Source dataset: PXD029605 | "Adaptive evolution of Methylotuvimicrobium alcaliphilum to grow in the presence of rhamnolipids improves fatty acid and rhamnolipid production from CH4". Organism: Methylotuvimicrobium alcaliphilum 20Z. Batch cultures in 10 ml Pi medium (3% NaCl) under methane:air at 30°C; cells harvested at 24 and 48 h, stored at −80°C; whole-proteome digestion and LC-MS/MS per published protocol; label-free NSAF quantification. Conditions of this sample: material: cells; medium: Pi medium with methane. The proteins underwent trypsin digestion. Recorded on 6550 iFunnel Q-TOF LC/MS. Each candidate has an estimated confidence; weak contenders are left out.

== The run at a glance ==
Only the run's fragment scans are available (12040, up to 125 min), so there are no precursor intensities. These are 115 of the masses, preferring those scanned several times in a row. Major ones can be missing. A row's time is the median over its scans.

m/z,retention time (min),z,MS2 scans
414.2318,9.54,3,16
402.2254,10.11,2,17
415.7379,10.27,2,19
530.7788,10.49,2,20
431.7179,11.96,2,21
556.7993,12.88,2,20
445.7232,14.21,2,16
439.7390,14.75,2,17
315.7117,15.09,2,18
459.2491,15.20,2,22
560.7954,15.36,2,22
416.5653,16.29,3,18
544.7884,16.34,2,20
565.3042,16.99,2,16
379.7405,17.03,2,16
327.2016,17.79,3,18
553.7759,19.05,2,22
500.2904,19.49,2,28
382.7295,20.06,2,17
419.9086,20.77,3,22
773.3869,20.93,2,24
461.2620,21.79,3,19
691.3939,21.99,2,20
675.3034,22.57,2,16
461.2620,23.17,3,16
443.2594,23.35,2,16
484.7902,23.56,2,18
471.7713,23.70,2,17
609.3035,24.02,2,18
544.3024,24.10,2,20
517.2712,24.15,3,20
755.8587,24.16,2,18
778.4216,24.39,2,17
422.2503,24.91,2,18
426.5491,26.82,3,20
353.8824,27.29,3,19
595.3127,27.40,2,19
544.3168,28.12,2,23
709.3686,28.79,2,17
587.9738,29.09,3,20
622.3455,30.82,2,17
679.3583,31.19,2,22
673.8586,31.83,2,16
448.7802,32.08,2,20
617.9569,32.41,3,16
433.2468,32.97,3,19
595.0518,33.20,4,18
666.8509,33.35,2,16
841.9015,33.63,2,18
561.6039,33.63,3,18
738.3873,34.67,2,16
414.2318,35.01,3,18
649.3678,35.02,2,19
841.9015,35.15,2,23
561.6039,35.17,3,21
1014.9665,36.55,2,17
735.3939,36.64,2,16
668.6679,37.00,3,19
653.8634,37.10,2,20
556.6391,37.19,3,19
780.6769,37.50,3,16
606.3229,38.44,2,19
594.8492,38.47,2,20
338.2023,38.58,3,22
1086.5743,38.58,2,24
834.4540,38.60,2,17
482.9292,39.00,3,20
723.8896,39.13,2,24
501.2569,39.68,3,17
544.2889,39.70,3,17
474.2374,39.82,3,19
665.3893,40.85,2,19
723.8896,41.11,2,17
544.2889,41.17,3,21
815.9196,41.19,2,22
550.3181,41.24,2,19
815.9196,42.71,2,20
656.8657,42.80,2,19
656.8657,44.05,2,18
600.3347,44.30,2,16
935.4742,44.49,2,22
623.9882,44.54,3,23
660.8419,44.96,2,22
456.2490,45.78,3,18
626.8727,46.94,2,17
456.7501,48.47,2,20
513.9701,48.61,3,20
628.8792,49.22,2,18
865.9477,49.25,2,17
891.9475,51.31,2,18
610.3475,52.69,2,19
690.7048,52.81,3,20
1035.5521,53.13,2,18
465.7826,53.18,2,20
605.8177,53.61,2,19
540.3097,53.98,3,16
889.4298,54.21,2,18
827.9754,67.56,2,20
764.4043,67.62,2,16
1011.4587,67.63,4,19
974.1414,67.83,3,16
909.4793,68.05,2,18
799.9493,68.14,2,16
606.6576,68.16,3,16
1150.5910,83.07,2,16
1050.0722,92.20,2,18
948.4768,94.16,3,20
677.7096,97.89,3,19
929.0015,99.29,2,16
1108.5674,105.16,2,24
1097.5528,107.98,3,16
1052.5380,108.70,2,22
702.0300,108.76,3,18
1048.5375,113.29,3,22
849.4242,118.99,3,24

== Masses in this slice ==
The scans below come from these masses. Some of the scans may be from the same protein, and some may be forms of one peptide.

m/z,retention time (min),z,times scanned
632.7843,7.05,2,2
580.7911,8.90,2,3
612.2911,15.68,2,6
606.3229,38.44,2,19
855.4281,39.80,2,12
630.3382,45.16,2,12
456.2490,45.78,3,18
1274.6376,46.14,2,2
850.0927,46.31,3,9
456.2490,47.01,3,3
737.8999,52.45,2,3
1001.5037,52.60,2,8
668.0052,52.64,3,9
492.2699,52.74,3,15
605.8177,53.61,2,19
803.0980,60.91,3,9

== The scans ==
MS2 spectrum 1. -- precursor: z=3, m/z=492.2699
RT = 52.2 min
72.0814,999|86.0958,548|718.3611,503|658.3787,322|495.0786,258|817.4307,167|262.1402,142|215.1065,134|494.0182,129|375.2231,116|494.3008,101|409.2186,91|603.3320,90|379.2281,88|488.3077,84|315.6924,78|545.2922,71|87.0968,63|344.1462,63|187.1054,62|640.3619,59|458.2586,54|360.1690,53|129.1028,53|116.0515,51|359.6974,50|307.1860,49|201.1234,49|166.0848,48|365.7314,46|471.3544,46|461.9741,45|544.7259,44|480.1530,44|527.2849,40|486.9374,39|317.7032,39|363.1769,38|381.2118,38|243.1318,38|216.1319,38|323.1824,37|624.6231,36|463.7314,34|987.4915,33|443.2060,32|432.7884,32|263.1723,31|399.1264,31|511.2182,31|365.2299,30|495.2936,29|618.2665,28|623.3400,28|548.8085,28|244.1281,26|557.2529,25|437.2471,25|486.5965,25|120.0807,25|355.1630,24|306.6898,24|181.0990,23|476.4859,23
Ranked matches:
1) SKLESLVDDLIDK (99%)
Protein: Chaperone protein DnaK (dnaK, G4T2C5)
Peak labels: {"immonium V": 72.0814, "immonium L/I": 86.0958, "y1-H2O": 129.1028, "internal-SL": 201.1234, "b2": 216.1319, "internal-LE": 243.1318, "y2-H2O": 244.1281, "y2": 262.1402, "internal-DDL": 344.1462, "y3": 375.2231, "b7 2+": 379.2281, "y7 2+": 409.2186, "b4": 458.2586, "p-NH3 3+": 486.5965, "y4": 488.3077, "b5-H2O": 527.2849, "b5": 545.2922, "y5": 603.3320, "b6-H2O": 640.3619, "b6": 658.3787, "y6": 718.3611, "y7": 817.4307, "b9": 987.4915}

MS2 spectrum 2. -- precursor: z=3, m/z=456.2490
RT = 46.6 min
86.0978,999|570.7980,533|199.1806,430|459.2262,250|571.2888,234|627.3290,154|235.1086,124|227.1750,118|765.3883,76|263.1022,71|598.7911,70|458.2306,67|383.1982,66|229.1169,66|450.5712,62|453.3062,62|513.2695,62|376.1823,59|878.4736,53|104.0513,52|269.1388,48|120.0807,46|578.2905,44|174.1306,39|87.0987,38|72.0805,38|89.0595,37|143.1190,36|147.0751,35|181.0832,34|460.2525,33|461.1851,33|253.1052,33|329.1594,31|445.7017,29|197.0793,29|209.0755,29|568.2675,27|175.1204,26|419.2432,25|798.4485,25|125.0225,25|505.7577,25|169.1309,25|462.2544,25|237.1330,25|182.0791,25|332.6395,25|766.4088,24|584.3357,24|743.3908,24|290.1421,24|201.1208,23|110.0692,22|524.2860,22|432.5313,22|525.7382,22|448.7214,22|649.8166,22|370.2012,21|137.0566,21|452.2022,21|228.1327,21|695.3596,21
Ranked matches:
1) IIDFLADEFKR (99%)
Protein: Chaperone protein DnaK (dnaK, G4T2C5)
Peak labels: {"immonium L/I": 86.0978, "immonium F": 120.0807, "y1": 175.1204, "a2": 199.1806, "b2": 227.1750, "internal-ID": 229.1169, "internal-DF-CO": 235.1086, "internal-DF": 263.1022, "y6 2+": 383.1982, "p-NH3 3+": 450.5712, "y8 2+": 513.2695, "y10 2+": 627.3290, "y6": 765.3883, "y7": 878.4736}

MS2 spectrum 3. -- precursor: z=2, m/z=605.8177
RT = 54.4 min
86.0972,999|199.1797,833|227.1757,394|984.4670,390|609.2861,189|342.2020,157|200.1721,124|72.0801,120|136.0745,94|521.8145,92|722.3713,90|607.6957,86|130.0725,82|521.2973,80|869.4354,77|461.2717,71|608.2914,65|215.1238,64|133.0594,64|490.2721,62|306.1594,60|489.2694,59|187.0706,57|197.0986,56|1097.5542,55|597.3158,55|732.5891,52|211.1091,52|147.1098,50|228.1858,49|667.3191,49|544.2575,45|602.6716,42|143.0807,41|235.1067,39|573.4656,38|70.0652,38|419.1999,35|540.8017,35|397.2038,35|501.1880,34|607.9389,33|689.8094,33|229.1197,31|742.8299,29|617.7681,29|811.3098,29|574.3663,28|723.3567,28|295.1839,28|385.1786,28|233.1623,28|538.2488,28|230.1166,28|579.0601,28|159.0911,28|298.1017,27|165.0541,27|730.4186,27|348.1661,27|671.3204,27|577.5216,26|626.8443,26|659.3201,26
Relative to scan 2, this peptide measures about 156.10 Da lighter. Recurring here: scan 2's b2. Moved by the same mass: that scan's y6 to 609.2861 (y5 here), y7 to 722.3713 (y6 here).
Ranked matches:
1) IIDFLADEFK (99%)
Protein: Chaperone protein DnaK (dnaK, G4T2C5)
Peak labels: {"immonium L/I": 86.0972, "internal-AD": 187.0706, "a2": 199.1797, "b2": 227.1757, "internal-ID": 229.1197, "b3": 342.2020, "a4": 461.2717, "b4": 489.2694, "y4": 538.2488, "y5": 609.2861, "y6": 722.3713, "y7": 869.4354, "y8": 984.4670, "y9": 1097.5542}

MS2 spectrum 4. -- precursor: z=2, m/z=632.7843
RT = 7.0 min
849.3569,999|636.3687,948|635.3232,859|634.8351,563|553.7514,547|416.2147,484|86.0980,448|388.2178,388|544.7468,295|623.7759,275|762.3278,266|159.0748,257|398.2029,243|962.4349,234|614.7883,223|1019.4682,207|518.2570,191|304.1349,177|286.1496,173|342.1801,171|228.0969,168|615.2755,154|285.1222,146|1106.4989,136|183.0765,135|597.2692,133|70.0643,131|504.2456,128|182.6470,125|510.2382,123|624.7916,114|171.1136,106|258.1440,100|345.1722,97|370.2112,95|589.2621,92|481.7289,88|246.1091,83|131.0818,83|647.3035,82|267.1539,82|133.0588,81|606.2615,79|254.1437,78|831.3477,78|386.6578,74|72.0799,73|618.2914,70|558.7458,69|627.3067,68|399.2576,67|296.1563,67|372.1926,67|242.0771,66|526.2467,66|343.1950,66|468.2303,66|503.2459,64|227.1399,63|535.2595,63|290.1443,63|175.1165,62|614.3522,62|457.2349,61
Ranked matches:
1) ASSGLSDEEVDR (99%)
Protein: Chaperone protein DnaK (dnaK, G4T2C5)
Peak labels: {"immonium V": 72.0799, "immonium L/I": 86.0980, "a2": 131.0818, "b2": 159.0748, "internal-GL": 171.1136, "y1": 175.1165, "b3-H2O": 228.0969, "b3": 246.1091, "internal-SGL": 258.1440, "b4-H2O": 285.1222, "y2": 290.1443, "y3-NH3": 372.1926, "a5": 388.2178, "b5-H2O": 398.2029, "b5": 416.2147, "y8 2+": 481.7289, "b6": 503.2459, "y9 2+": 510.2382, "y4": 518.2570, "y10-H2O 2+": 544.7468, "y10 2+": 553.7514, "y11 2+": 597.2692, "p-H2O 2+": 623.7759, "y5": 647.3035, "y6": 762.3278, "y7-H2O": 831.3477, "y7": 849.3569, "y8": 962.4349, "y9": 1019.4682, "y10": 1106.4989}

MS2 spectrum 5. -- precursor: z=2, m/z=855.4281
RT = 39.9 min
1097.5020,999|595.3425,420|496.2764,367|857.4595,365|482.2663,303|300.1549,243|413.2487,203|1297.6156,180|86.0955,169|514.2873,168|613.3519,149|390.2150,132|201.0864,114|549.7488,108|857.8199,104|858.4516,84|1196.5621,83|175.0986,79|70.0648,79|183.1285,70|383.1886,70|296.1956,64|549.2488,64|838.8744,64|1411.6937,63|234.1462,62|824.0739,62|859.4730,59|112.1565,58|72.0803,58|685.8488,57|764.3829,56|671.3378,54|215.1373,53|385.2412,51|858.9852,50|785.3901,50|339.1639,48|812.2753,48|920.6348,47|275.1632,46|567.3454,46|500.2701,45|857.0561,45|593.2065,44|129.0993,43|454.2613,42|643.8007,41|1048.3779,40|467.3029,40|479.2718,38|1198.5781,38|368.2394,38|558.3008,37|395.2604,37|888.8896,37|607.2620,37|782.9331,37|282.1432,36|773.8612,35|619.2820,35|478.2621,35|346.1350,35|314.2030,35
Ranked matches:
1) EAVITVPAYFNDSQR (99%)
Protein: Chaperone protein DnaK (dnaK, G4T2C5)
Peak labels: {"immonium P": 70.0648, "immonium V": 72.0803, "immonium L/I": 86.0955, "b2": 201.0864, "internal-IT": 215.1373, "b3-H2O": 282.1432, "b3": 300.1549, "internal-AVIT": 385.2412, "y3": 390.2150, "b5-H2O": 496.2764, "b5": 514.2873, "y9 2+": 549.2488, "b6-H2O": 595.3425, "b6": 613.3519, "y5": 619.2820, "y9": 1097.5020, "y10": 1196.5621, "y11": 1297.6156}

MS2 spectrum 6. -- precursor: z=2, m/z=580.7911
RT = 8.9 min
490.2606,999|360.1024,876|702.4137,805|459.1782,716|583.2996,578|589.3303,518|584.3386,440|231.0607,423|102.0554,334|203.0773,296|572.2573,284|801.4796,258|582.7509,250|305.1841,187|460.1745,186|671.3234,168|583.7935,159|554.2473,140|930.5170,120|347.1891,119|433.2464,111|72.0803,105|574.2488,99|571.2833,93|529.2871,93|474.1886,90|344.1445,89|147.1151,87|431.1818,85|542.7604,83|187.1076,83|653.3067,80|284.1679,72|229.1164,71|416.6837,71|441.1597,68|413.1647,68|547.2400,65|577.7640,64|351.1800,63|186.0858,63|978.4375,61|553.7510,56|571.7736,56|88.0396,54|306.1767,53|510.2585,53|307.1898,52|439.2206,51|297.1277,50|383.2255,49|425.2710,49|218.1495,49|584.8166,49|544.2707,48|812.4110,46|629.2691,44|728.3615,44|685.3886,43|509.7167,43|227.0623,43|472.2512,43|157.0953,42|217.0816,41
Ranked matches:
1) DDEVLVGQSAK (99%)
Protein: Chaperone protein DnaK (dnaK, G4T2C5)
Peak labels: {"immonium V": 72.0803, "a1": 88.0396, "immonium E": 102.0554, "y1": 147.1151, "internal-VG": 157.0953, "internal-GQ": 186.0858, "y2": 218.1495, "internal-EV": 229.1164, "b2": 231.0607, "y3": 305.1841, "internal-DEV": 344.1445, "b3": 360.1024, "y4": 433.2464, "b4-H2O": 441.1597, "b4": 459.1782, "y5-H2O": 472.2512, "y5": 490.2606, "b5-H2O": 554.2473, "b5": 572.2573, "y6": 589.3303, "b6-H2O": 653.3067, "b6": 671.3234, "y7-NH3": 685.3886, "y7": 702.4137, "y8": 801.4796, "y9": 930.5170}

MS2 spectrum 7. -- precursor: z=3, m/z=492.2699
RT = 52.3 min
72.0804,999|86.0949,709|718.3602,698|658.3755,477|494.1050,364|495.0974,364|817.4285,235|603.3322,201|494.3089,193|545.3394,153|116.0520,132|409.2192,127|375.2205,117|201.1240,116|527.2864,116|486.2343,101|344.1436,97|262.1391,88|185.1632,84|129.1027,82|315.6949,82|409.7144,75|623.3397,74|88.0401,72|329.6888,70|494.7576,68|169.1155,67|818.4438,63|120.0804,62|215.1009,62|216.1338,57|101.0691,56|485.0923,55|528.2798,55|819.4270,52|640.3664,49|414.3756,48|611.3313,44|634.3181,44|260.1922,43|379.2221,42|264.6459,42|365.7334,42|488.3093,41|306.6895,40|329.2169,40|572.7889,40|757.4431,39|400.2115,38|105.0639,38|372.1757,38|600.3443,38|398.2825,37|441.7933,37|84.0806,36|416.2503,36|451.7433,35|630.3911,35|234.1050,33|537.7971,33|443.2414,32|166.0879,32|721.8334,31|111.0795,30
The same precursor as scan 1 and at about the same time. Shared peaks include scan 1's b7 2+, y2, y3, y4, y5, y6, y7 and y7 2+.
Ranked matches:
1) SKLESLVDDLIDK (99%)
Protein: Chaperone protein DnaK (dnaK, G4T2C5)
Peak labels: {"immonium V": 72.0804, "immonium K-NH3": 84.0806, "immonium L/I": 86.0949, "immonium D": 88.0401, "y1-H2O": 129.1027, "internal-SL": 201.1240, "internal-VD": 215.1009, "b2": 216.1338, "y2": 262.1391, "b3": 329.2169, "b6 2+": 329.6888, "internal-DDL": 344.1436, "y3": 375.2205, "b7 2+": 379.2221, "y7-H2O 2+": 400.2115, "y7 2+": 409.2192, "y4": 488.3093, "b5-H2O": 527.2864, "y5": 603.3322, "b6-H2O": 640.3664, "b6": 658.3755, "y6": 718.3602, "b7": 757.4431, "y7": 817.4285}

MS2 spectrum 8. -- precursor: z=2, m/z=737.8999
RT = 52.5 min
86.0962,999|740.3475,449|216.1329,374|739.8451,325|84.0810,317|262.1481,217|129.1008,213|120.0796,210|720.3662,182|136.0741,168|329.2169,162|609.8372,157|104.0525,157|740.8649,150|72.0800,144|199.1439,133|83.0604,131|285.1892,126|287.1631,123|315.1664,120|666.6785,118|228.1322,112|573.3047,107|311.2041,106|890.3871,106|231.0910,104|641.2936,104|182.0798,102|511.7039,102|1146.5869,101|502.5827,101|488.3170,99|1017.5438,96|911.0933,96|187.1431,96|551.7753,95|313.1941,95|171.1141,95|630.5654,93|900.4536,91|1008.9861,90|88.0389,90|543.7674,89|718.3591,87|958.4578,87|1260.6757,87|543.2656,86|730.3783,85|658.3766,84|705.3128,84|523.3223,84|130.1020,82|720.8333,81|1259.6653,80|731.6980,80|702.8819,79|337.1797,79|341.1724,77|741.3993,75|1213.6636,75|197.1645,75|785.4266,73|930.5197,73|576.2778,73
Same neutral mass as scan 1, in a different charge state and at about the same time. Recurring here: scan 1's b2, b6 and y6.
Ranked matches:
1) SKLESLVDDLIDK (99%)
Protein: Chaperone protein DnaK (dnaK, G4T2C5)
Peak labels: {"immonium V": 72.0800, "immonium K-NH3": 84.0810, "immonium L/I": 86.0962, "immonium D": 88.0389, "y1-H2O": 129.1008, "b2": 216.1329, "b3-H2O": 311.2041, "b3": 329.2169, "b6": 658.3766, "y6": 718.3591, "y8": 930.5197, "y9": 1017.5438, "y10": 1146.5869, "b11": 1213.6636, "y11": 1259.6653, "y11 13C": 1260.6757}

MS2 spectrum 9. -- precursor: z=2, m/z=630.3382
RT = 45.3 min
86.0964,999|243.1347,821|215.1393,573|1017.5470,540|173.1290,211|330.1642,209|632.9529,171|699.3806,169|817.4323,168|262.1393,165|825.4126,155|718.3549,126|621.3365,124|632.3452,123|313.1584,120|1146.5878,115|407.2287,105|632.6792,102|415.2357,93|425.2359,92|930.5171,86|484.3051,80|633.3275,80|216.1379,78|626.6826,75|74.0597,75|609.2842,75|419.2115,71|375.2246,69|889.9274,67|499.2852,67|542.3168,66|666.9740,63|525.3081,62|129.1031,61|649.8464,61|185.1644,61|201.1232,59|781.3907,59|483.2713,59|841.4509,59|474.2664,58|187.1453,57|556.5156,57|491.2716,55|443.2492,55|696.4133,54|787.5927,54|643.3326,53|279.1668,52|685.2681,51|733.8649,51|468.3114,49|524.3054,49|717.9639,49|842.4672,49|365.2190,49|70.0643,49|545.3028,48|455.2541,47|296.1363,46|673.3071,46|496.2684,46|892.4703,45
Against scan 8, this peptide measures about 215.12 Da lighter. The peaks in common include that scan's y6, y8, y9 and y10. Shifted by that mass: scan 8's b6 to 443.2492 (b4 here).
Ranked matches:
1) LESLVDDLIDK (99%)
Protein: Chaperone protein DnaK (dnaK, G4T2C5)
Peak labels: {"immonium L/I": 86.0964, "y1-H2O": 129.1031, "internal-SL-CO": 173.1290, "internal-SL": 201.1232, "a2": 215.1393, "b2": 243.1347, "y2": 262.1393, "b3": 330.1642, "y3": 375.2246, "b4-H2O": 425.2359, "b4": 443.2492, "b5-H2O": 524.3054, "b5": 542.3168, "p-H2O 2+": 621.3365, "y6": 718.3549, "y7": 817.4323, "y8": 930.5171, "y9": 1017.5470, "y10": 1146.5878}

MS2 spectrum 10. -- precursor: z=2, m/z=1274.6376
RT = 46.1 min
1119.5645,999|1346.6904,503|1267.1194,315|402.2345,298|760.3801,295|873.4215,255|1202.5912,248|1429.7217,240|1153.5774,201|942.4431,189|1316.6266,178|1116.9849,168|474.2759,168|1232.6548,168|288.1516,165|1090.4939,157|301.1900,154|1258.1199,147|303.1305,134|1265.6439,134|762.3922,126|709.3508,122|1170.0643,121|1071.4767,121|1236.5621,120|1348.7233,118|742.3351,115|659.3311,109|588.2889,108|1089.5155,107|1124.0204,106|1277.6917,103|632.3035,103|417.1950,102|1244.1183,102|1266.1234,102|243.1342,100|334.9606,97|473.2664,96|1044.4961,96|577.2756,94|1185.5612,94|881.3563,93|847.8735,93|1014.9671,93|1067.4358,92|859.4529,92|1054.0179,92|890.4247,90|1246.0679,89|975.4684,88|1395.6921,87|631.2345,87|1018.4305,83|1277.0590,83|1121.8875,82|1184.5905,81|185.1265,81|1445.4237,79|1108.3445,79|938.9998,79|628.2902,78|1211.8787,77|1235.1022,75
Ranked matches:
1) IELSSSQQTDINLPYVTADATGPK (99%)
Protein: Chaperone protein DnaK (dnaK, G4T2C5)
Peak labels: {"b2": 243.1342, "y3": 301.1900, "internal-SSQ": 303.1305, "y4": 402.2345, "internal-ELSS": 417.1950, "y5": 473.2664, "y6": 588.2889, "y7": 659.3311, "y8": 760.3801, "y9": 859.4529, "b8": 873.4215, "y20-H2O 2+": 1044.4961, "b10-H2O": 1071.4767, "b10": 1089.5155, "y11": 1119.5645, "y22 2+": 1153.5774, "b11-H2O": 1184.5905, "b11-NH3": 1185.5612, "b11": 1202.5912, "y12": 1232.6548, "p-H2O 2+": 1265.6439, "p-NH3 2+": 1266.1234, "b12": 1316.6266, "y13": 1346.6904, "b13": 1429.7217}

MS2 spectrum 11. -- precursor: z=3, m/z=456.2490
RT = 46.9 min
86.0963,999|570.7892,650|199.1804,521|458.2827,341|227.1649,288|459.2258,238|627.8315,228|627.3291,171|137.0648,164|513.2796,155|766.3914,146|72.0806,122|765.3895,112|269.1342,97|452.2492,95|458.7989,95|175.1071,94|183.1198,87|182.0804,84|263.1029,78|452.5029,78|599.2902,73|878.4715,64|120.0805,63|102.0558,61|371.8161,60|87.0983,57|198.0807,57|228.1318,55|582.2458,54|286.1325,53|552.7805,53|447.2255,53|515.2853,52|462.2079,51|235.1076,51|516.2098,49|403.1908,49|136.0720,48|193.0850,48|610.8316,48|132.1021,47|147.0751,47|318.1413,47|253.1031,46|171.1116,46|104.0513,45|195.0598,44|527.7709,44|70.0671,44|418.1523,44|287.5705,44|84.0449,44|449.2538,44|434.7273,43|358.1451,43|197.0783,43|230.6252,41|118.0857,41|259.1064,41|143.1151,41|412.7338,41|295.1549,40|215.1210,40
Same precursor as scan 2 and at about the same time. The peaks in common include scan 2's y6, y7, y8 2+ and y10 2+.
Ranked matches:
1) IIDFLADEFKR (99%)
Protein: Chaperone protein DnaK (dnaK, G4T2C5)
Peak labels: {"immonium E-H2O": 84.0449, "immonium L/I": 86.0963, "immonium L/I 13C": 87.0983, "immonium E": 102.0558, "immonium F": 120.0805, "a2": 199.1804, "internal-DFLA": 447.2255, "y8 2+": 513.2796, "y9 2+": 570.7892, "y10 2+": 627.3291, "y10 2+ 13C": 627.8315, "y6": 765.3895, "y7": 878.4715}

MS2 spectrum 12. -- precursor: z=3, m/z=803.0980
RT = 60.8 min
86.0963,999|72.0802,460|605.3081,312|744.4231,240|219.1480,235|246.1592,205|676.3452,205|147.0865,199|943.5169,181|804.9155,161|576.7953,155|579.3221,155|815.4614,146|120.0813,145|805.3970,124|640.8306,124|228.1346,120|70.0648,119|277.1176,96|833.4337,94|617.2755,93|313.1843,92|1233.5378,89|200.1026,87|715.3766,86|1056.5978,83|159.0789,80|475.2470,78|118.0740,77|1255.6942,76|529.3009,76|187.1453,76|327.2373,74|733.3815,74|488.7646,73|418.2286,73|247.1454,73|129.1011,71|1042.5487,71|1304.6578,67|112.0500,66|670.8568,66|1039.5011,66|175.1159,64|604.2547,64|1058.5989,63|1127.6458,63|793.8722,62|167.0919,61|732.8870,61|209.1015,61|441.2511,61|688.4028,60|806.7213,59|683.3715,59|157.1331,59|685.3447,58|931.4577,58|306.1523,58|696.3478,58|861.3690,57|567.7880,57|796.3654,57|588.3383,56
Ranked matches:
1) KDVNPDEAVALGAAIQAGVLGGDVK (90%)
Protein: Chaperone protein DnaK (dnaK, G4T2C5)
Peak labels: {"immonium P": 70.0648, "immonium V": 72.0802, "immonium L/I": 86.0963, "y1-H2O": 129.1011, "internal-QA": 200.1026, "internal-AGV": 228.1346, "internal-AIQ": 313.1843, "y4": 418.2286, "y5": 475.2470, "b11-H2O 2+": 567.7880, "b11 2+": 576.7953, "y6": 588.3383, "b12 2+": 605.3081, "b13 2+": 640.8306, "b14 2+": 676.3452, "b15 2+": 732.8870, "y8": 744.4231, "y9": 815.4614, "y10": 943.5169, "b10": 1039.5011, "y11": 1056.5978, "y12": 1127.6458, "y14": 1255.6942}

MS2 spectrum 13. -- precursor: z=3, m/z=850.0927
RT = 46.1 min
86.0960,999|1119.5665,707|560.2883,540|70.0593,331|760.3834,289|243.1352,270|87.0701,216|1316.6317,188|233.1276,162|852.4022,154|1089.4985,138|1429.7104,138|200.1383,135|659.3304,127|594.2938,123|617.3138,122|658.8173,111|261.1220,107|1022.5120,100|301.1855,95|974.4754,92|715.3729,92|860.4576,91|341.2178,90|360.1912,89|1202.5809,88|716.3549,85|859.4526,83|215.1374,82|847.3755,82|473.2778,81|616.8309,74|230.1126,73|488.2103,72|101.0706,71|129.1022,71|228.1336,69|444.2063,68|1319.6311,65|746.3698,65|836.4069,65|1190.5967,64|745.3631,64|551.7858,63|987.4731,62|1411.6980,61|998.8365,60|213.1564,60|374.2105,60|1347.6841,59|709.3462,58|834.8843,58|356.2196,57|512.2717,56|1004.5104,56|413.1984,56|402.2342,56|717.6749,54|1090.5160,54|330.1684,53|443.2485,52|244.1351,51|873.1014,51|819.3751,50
The same neutral mass as scan 10, in a different charge state and at about the same time. Shared peaks include that scan's b13, y3, y4, y5, y7, y8, y9 and y11.
Ranked matches:
1) IELSSSQQTDINLPYVTADATGPK (99%)
Protein: Chaperone protein DnaK (dnaK, G4T2C5)
Peak labels: {"immonium L/I": 86.0960, "immonium Q": 101.0706, "y1-H2O": 129.1022, "a2": 215.1374, "y5-H2O 2+": 228.1336, "internal-QT": 230.1126, "internal-PY-CO": 233.1276, "b2": 243.1352, "internal-PY": 261.1220, "y3": 301.1855, "y7 2+": 330.1684, "internal-INL": 341.2178, "b3": 356.2196, "internal-PYV": 360.1912, "y4": 402.2342, "b4": 443.2485, "internal-TDIN": 444.2063, "y5": 473.2778, "b5-H2O": 512.2717, "y11 2+": 560.2883, "y12 2+": 616.8309, "b6": 617.3138, "y7": 659.3304, "b7": 745.3631, "y8": 760.3834, "y9": 859.4526, "y9 13C": 860.4576, "b9": 974.4754, "y10-H2O": 1004.5104, "y10": 1022.5120, "b10": 1089.4985, "y11": 1119.5665, "b11": 1202.5809, "b12": 1316.6317, "b13-H2O": 1411.6980, "b13": 1429.7104}

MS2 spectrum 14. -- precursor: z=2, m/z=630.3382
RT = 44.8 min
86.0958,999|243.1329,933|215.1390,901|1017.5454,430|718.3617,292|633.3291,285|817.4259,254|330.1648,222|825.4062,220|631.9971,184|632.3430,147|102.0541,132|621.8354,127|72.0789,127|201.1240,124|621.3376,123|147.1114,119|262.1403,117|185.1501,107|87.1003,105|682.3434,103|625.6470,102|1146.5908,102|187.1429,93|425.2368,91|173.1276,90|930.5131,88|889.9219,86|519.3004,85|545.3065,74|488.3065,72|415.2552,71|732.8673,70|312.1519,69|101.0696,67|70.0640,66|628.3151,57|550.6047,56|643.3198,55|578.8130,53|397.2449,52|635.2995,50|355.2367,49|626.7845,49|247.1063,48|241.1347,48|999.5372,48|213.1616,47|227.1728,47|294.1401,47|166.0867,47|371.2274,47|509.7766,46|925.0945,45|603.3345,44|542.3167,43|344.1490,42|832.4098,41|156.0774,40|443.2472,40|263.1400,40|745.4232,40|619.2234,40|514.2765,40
The same precursor as scan 9 and at about the same time. The peaks in common include scan 9's b4, b5, y2, y6, y7, y8, y9 and y10.
Ranked matches:
1) LESLVDDLIDK (99%)
Protein: Chaperone protein DnaK (dnaK, G4T2C5)
Peak labels: {"immonium V": 72.0789, "immonium L/I": 86.0958, "immonium L/I 13C": 87.1003, "immonium E": 102.0541, "y1": 147.1114, "internal-SL-CO": 173.1276, "internal-SL": 201.1240, "a2": 215.1390, "internal-LI": 227.1728, "b2": 243.1329, "y2": 262.1403, "b3-H2O": 312.1519, "b3": 330.1648, "a4": 415.2552, "b4-H2O": 425.2368, "b4": 443.2472, "y4": 488.3065, "b5": 542.3167, "y5": 603.3345, "p-H2O 2+": 621.3376, "p-NH3 2+": 621.8354, "y6": 718.3617, "y7": 817.4259, "y8": 930.5131, "y9-H2O": 999.5372, "y9": 1017.5454, "y10": 1146.5908}

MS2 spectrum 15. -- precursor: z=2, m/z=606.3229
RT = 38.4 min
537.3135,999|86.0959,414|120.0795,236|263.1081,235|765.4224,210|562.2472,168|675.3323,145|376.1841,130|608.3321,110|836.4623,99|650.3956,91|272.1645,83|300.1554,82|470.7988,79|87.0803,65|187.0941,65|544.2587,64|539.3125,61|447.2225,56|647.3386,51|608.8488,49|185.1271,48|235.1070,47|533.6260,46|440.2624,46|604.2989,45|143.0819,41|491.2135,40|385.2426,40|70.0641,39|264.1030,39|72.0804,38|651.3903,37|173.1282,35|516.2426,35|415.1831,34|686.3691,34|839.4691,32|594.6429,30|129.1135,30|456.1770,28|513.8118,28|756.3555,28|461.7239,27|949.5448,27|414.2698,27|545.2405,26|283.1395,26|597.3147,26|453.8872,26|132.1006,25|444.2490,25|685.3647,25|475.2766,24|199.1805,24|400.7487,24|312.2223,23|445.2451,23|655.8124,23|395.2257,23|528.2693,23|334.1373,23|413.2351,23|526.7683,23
Ranked matches:
1) FDLADIPPAPR (99%)
Protein: Chaperone protein DnaK (dnaK, G4T2C5)
Peak labels: {"immonium P": 70.0641, "immonium L/I": 86.0959, "immonium F": 120.0795, "immonium R": 129.1135, "internal-LA": 185.1271, "a2": 235.1070, "internal-DLA": 300.1554, "b3": 376.1841, "internal-LADI": 413.2351, "internal-DLAD": 415.1831, "y4": 440.2624, "b4": 447.2225, "y9 2+": 475.2766, "y5": 537.3135, "b5": 562.2472, "p-H2O 2+": 597.3147, "a6": 647.3386, "y6": 650.3956, "b6": 675.3323, "y7": 765.4224, "y8": 836.4623, "y9": 949.5448}

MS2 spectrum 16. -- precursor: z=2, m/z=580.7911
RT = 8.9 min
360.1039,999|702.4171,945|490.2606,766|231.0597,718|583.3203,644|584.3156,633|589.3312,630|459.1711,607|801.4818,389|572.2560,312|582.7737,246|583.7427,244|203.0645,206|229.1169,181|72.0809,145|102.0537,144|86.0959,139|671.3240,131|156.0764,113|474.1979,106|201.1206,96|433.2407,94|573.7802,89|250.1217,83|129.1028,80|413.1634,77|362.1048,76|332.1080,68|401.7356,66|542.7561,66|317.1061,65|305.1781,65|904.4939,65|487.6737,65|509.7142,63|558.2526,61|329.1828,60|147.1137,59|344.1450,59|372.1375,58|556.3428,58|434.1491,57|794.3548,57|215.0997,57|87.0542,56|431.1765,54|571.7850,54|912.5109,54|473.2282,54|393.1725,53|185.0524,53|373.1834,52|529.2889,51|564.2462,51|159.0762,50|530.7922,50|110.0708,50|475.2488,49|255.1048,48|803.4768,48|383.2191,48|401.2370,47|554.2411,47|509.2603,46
Same precursor as scan 6 and at about the same time. The peaks in common include scan 6's b6, y1, y3, y4, y5, y6, y7 and y8.
Ranked matches:
1) DDEVLVGQSAK (99%)
Protein: Chaperone protein DnaK (dnaK, G4T2C5)
Peak labels: {"immonium V": 72.0809, "immonium L/I": 86.0959, "immonium E": 102.0537, "y1-H2O": 129.1028, "y1": 147.1137, "internal-SA": 159.0762, "y2-NH3": 201.1206, "a2": 203.0645, "internal-EV": 229.1169, "b2": 231.0597, "y3": 305.1781, "a3": 332.1080, "internal-DEV": 344.1450, "b3": 360.1039, "a4": 431.1765, "y4": 433.2407, "b4": 459.1711, "y5": 490.2606, "b5-H2O": 554.2411, "p-H2O 2+": 571.7850, "b5": 572.2560, "y6": 589.3312, "b6": 671.3240, "y7": 702.4171, "y8": 801.4818, "y9-H2O": 912.5109}

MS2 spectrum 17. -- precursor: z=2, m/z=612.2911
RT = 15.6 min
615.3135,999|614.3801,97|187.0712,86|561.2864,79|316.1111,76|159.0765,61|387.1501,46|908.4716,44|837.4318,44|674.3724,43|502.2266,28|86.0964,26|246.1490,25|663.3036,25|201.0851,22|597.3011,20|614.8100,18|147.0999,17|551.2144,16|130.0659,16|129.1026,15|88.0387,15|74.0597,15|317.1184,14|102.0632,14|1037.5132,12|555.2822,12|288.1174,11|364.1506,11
Ranked matches:
1) DAEAYLGEEVK (99%)
Protein: Chaperone protein DnaK (dnaK, G4T2C5)
Peak labels: {"immonium L/I": 86.0964, "a1": 88.0387, "y1-H2O": 129.1026, "a2": 159.0765, "b2": 187.0712, "a3": 288.1174, "b3": 316.1111, "internal-EAY": 364.1506, "b4": 387.1501, "y5": 561.2864, "b6": 663.3036, "y6": 674.3724, "y7": 837.4318, "y8": 908.4716, "y9": 1037.5132}

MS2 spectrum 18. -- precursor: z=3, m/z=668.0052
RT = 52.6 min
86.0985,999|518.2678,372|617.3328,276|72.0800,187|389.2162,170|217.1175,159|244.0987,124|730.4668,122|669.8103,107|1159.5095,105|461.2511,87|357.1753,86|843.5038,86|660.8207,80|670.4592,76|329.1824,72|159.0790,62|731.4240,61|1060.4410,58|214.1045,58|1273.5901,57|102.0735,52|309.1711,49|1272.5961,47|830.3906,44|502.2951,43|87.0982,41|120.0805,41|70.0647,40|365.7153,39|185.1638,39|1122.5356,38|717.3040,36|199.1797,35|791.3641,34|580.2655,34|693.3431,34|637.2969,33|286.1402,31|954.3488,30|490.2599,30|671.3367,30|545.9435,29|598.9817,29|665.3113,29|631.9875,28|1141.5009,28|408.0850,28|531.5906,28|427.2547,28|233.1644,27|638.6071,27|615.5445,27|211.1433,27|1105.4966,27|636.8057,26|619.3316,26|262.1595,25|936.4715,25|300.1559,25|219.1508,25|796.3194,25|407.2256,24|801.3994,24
Ranked matches:
1) DAGLSASDIDDVILVGGQTR (90%)
Protein: Chaperone protein DnaK (dnaK, G4T2C5)
Peak labels: {"immonium V": 72.0800, "immonium L/I": 86.0985, "a2": 159.0790, "y6 2+": 309.1711, "a4": 329.1824, "b4": 357.1753, "y7 2+": 365.7153, "y4": 461.2511, "y5": 518.2678, "y6": 617.3328, "b8": 717.3040, "b9": 830.3906, "y8": 843.5038, "b11": 1060.4410, "b12-H2O": 1141.5009, "b12": 1159.5095, "b13": 1272.5961, "b13 13C": 1273.5901}

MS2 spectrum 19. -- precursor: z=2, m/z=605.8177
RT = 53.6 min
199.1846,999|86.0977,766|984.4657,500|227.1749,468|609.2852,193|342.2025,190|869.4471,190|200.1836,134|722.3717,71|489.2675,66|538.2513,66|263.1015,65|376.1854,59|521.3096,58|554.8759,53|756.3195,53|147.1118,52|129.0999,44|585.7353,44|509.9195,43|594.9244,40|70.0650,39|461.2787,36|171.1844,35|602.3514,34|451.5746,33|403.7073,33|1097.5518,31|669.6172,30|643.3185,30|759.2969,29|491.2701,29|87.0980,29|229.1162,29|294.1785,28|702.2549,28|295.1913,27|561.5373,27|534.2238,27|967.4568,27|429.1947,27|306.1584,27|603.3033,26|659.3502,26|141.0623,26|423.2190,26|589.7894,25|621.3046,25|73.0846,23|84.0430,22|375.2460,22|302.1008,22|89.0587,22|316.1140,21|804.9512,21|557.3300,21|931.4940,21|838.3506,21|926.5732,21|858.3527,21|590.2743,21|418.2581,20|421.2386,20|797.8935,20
Same precursor as scan 3. Recurring here: scan 3's b3, b4, y4, y5, y6, y7, y8 and y9.
Ranked matches:
1) IIDFLADEFK (99%)
Protein: Chaperone protein DnaK (dnaK, G4T2C5)
Peak labels: {"immonium E-H2O": 84.0430, "immonium L/I": 86.0977, "y1": 147.1118, "b2": 227.1749, "internal-ID": 229.1162, "internal-DF": 263.1015, "y2": 294.1785, "internal-ADE": 316.1140, "b3": 342.2025, "internal-IDF": 376.1854, "y3": 423.2190, "internal-LADE": 429.1947, "b4": 489.2675, "y4": 538.2513, "b5": 602.3514, "y5": 609.2852, "y6": 722.3717, "y7": 869.4471, "y8-NH3": 967.4568, "y8": 984.4657, "y9": 1097.5518}

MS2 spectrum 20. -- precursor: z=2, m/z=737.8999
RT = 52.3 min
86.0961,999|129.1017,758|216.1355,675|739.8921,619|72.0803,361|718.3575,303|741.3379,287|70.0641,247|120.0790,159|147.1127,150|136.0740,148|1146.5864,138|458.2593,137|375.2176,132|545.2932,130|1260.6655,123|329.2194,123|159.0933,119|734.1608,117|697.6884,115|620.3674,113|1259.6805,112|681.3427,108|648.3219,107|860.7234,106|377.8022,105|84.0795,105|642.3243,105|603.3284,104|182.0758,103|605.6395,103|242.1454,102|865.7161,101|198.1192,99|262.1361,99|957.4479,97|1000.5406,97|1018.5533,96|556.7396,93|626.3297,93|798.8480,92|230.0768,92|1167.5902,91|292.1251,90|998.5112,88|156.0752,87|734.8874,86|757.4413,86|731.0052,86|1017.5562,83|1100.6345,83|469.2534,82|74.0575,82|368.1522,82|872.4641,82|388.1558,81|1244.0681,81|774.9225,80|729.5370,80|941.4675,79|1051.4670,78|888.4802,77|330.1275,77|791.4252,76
Same precursor as scan 8 and at about the same time. Shared peaks include that scan's b2, b3, y6, y9, y10 and y11.
Ranked matches:
1) SKLESLVDDLIDK (99%)
Protein: Chaperone protein DnaK (dnaK, G4T2C5)
Peak labels: {"immonium V": 72.0803, "immonium K-NH3": 84.0795, "immonium L/I": 86.0961, "y1-H2O": 129.1017, "y1": 147.1127, "b2": 216.1355, "y2": 262.1361, "b3": 329.2194, "internal-VDD": 330.1275, "y3": 375.2176, "b4": 458.2593, "b5": 545.2932, "y5": 603.3284, "y6": 718.3575, "b7": 757.4413, "b8": 872.4641, "y9": 1017.5562, "y9 13C": 1018.5533, "y10": 1146.5864, "y11": 1259.6805}

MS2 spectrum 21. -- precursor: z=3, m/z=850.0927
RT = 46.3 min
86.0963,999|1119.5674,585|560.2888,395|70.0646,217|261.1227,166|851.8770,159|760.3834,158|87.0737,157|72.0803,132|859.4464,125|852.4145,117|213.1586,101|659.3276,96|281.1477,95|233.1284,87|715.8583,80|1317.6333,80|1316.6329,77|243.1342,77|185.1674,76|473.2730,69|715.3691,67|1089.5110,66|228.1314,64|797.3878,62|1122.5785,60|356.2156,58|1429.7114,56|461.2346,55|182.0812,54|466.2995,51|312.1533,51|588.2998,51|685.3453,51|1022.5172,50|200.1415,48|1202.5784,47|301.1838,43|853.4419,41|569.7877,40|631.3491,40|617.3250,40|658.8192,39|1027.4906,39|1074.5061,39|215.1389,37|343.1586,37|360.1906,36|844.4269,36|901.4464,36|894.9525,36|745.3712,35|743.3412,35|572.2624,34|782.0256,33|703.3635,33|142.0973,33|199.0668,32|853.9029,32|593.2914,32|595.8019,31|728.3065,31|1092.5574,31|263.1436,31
The same precursor as scan 13 and at about the same time. Shared peaks include scan 13's y3, y5, y7, y8, y9, y10, y11 and y11 2+.
Ranked matches:
1) IELSSSQQTDINLPYVTADATGPK (99%)
Protein: Chaperone protein DnaK (dnaK, G4T2C5)
Peak labels: {"immonium P": 70.0646, "immonium V": 72.0803, "immonium L/I": 86.0963, "a2": 215.1389, "y5-H2O 2+": 228.1314, "internal-PY-CO": 233.1284, "b2": 243.1342, "internal-PY": 261.1227, "y3": 301.1838, "internal-DIN": 343.1586, "b3": 356.2156, "internal-PYV": 360.1906, "y5": 473.2730, "y11 2+": 560.2888, "y6": 588.2998, "b6": 617.3250, "y7": 659.3276, "b7": 745.3712, "y8": 760.3834, "p-NH3 3+": 844.4269, "y9": 859.4464, "y10": 1022.5172, "b10": 1089.5110, "y11": 1119.5674, "b11": 1202.5784, "b12": 1316.6329, "b12 13C": 1317.6333, "b13": 1429.7114}

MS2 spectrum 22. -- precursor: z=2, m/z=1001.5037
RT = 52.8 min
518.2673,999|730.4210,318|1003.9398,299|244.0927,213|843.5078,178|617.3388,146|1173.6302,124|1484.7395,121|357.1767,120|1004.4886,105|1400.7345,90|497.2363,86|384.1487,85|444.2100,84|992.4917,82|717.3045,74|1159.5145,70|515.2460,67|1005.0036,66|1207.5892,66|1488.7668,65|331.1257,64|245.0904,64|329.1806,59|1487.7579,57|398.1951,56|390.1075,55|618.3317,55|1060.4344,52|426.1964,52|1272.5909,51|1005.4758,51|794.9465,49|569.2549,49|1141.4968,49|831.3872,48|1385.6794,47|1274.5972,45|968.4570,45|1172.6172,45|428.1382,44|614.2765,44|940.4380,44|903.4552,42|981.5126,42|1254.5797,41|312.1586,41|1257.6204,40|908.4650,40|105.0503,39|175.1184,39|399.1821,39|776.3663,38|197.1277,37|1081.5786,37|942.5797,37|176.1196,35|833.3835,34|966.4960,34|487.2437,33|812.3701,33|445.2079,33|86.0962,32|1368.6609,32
The same neutral mass as scan 18, at another charge and at about the same time. The peaks in common include that scan's b4, b8, b11, b12, b13, y5, y6 and y8.
Ranked matches:
1) DAGLSASDIDDVILVGGQTR (99%)
Protein: Chaperone protein DnaK (dnaK, G4T2C5)
Peak labels: {"immonium L/I": 86.0962, "y1": 175.1184, "b3": 244.0927, "a4": 329.1806, "b4": 357.1767, "b5-H2O": 426.1964, "b5": 444.2100, "b6-H2O": 497.2363, "b6": 515.2460, "y5": 518.2673, "y6": 617.3388, "b8": 717.3045, "y7": 730.4210, "b9-H2O": 812.3701, "y8": 843.5078, "y18 2+": 908.4650, "y9": 942.5797, "p-H2O 2+": 992.4917, "b11": 1060.4344, "b12-H2O": 1141.4968, "b12": 1159.5145, "y11": 1172.6172, "b13-H2O": 1254.5797, "b13": 1272.5909, "b14": 1385.6794, "y13": 1400.7345, "b15": 1484.7395, "y14": 1487.7579, "y14 13C": 1488.7668}

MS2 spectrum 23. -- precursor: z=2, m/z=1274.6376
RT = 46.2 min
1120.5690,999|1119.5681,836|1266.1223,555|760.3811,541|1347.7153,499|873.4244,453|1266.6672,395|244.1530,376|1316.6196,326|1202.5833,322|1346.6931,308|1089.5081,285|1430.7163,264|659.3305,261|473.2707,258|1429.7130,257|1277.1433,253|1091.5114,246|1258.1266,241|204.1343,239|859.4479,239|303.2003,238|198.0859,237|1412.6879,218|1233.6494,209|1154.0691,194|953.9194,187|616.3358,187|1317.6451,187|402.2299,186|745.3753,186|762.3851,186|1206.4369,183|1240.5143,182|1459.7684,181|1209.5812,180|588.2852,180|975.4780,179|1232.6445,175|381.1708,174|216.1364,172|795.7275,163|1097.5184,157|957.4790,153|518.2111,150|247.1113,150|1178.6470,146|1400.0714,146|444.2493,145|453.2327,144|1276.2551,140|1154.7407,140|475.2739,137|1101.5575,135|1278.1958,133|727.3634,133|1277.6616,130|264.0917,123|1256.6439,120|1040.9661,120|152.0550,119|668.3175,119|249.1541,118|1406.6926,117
Same precursor as scan 10 and at about the same time. Recurring here: that scan's y4, y5, y7, y8, y9, y11, y12 and y13.
Ranked matches:
1) IELSSSQQTDINLPYVTADATGPK (90%)
Protein: Chaperone protein DnaK (dnaK, G4T2C5)
Peak labels: {"y4": 402.2299, "y5": 473.2707, "y7": 659.3305, "b7-H2O": 727.3634, "b7": 745.3753, "y8": 760.3811, "y9": 859.4479, "b8": 873.4244, "y18-H2O 2+": 957.4790, "b10": 1089.5081, "y11-H2O": 1101.5575, "y11": 1119.5681, "y11 13C": 1120.5690, "b11": 1202.5833, "y23-NH3 2+": 1209.5812, "y12": 1232.6445, "y12 13C": 1233.6494, "p-NH3 2+": 1266.1223, "b12": 1316.6196, "y13": 1346.6931, "b13-NH3": 1412.6879, "b13": 1429.7130, "b13 13C": 1430.7163, "y14": 1459.7684}

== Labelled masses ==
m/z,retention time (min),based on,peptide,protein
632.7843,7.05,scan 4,ASSGLSDEEVDR,dnaK
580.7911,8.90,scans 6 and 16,DDEVLVGQSAK,dnaK
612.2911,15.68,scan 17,DAEAYLGEEVK,dnaK
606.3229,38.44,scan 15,FDLADIPPAPR,dnaK
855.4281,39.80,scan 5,EAVITVPAYFNDSQR,dnaK
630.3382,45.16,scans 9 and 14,LESLVDDLIDK,dnaK
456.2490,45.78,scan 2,IIDFLADEFKR,dnaK
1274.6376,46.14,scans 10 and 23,IELSSSQQTDINLPYVTADATGPK,dnaK
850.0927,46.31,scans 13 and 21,IELSSSQQTDINLPYVTADATGPK,dnaK
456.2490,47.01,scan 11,IIDFLADEFKR,dnaK
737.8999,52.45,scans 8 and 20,SKLESLVDDLIDK,dnaK
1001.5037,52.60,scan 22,DAGLSASDIDDVILVGGQTR,dnaK
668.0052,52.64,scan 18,DAGLSASDIDDVILVGGQTR,dnaK
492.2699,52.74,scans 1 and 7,SKLESLVDDLIDK,dnaK
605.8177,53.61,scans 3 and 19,IIDFLADEFK,dnaK
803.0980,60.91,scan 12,KDVNPDEAVALGAAIQAGVLGGDVK,dnaK

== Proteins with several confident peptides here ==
- Scans 1, 2, 3, 4, 5, 6, 7, 8, 9, 10, 11, 12, 13, 14, 15, 16, 17, 18, 19, 20, 21, 22 and 23: 12 peptides of Chaperone protein DnaK (dnaK, G4T2C5). These scans cover residues 45-55, 126-151, 236-246, 271-294, 303-315, 326-345, 363-387, 457-467 and 503-514 of its 644 residues.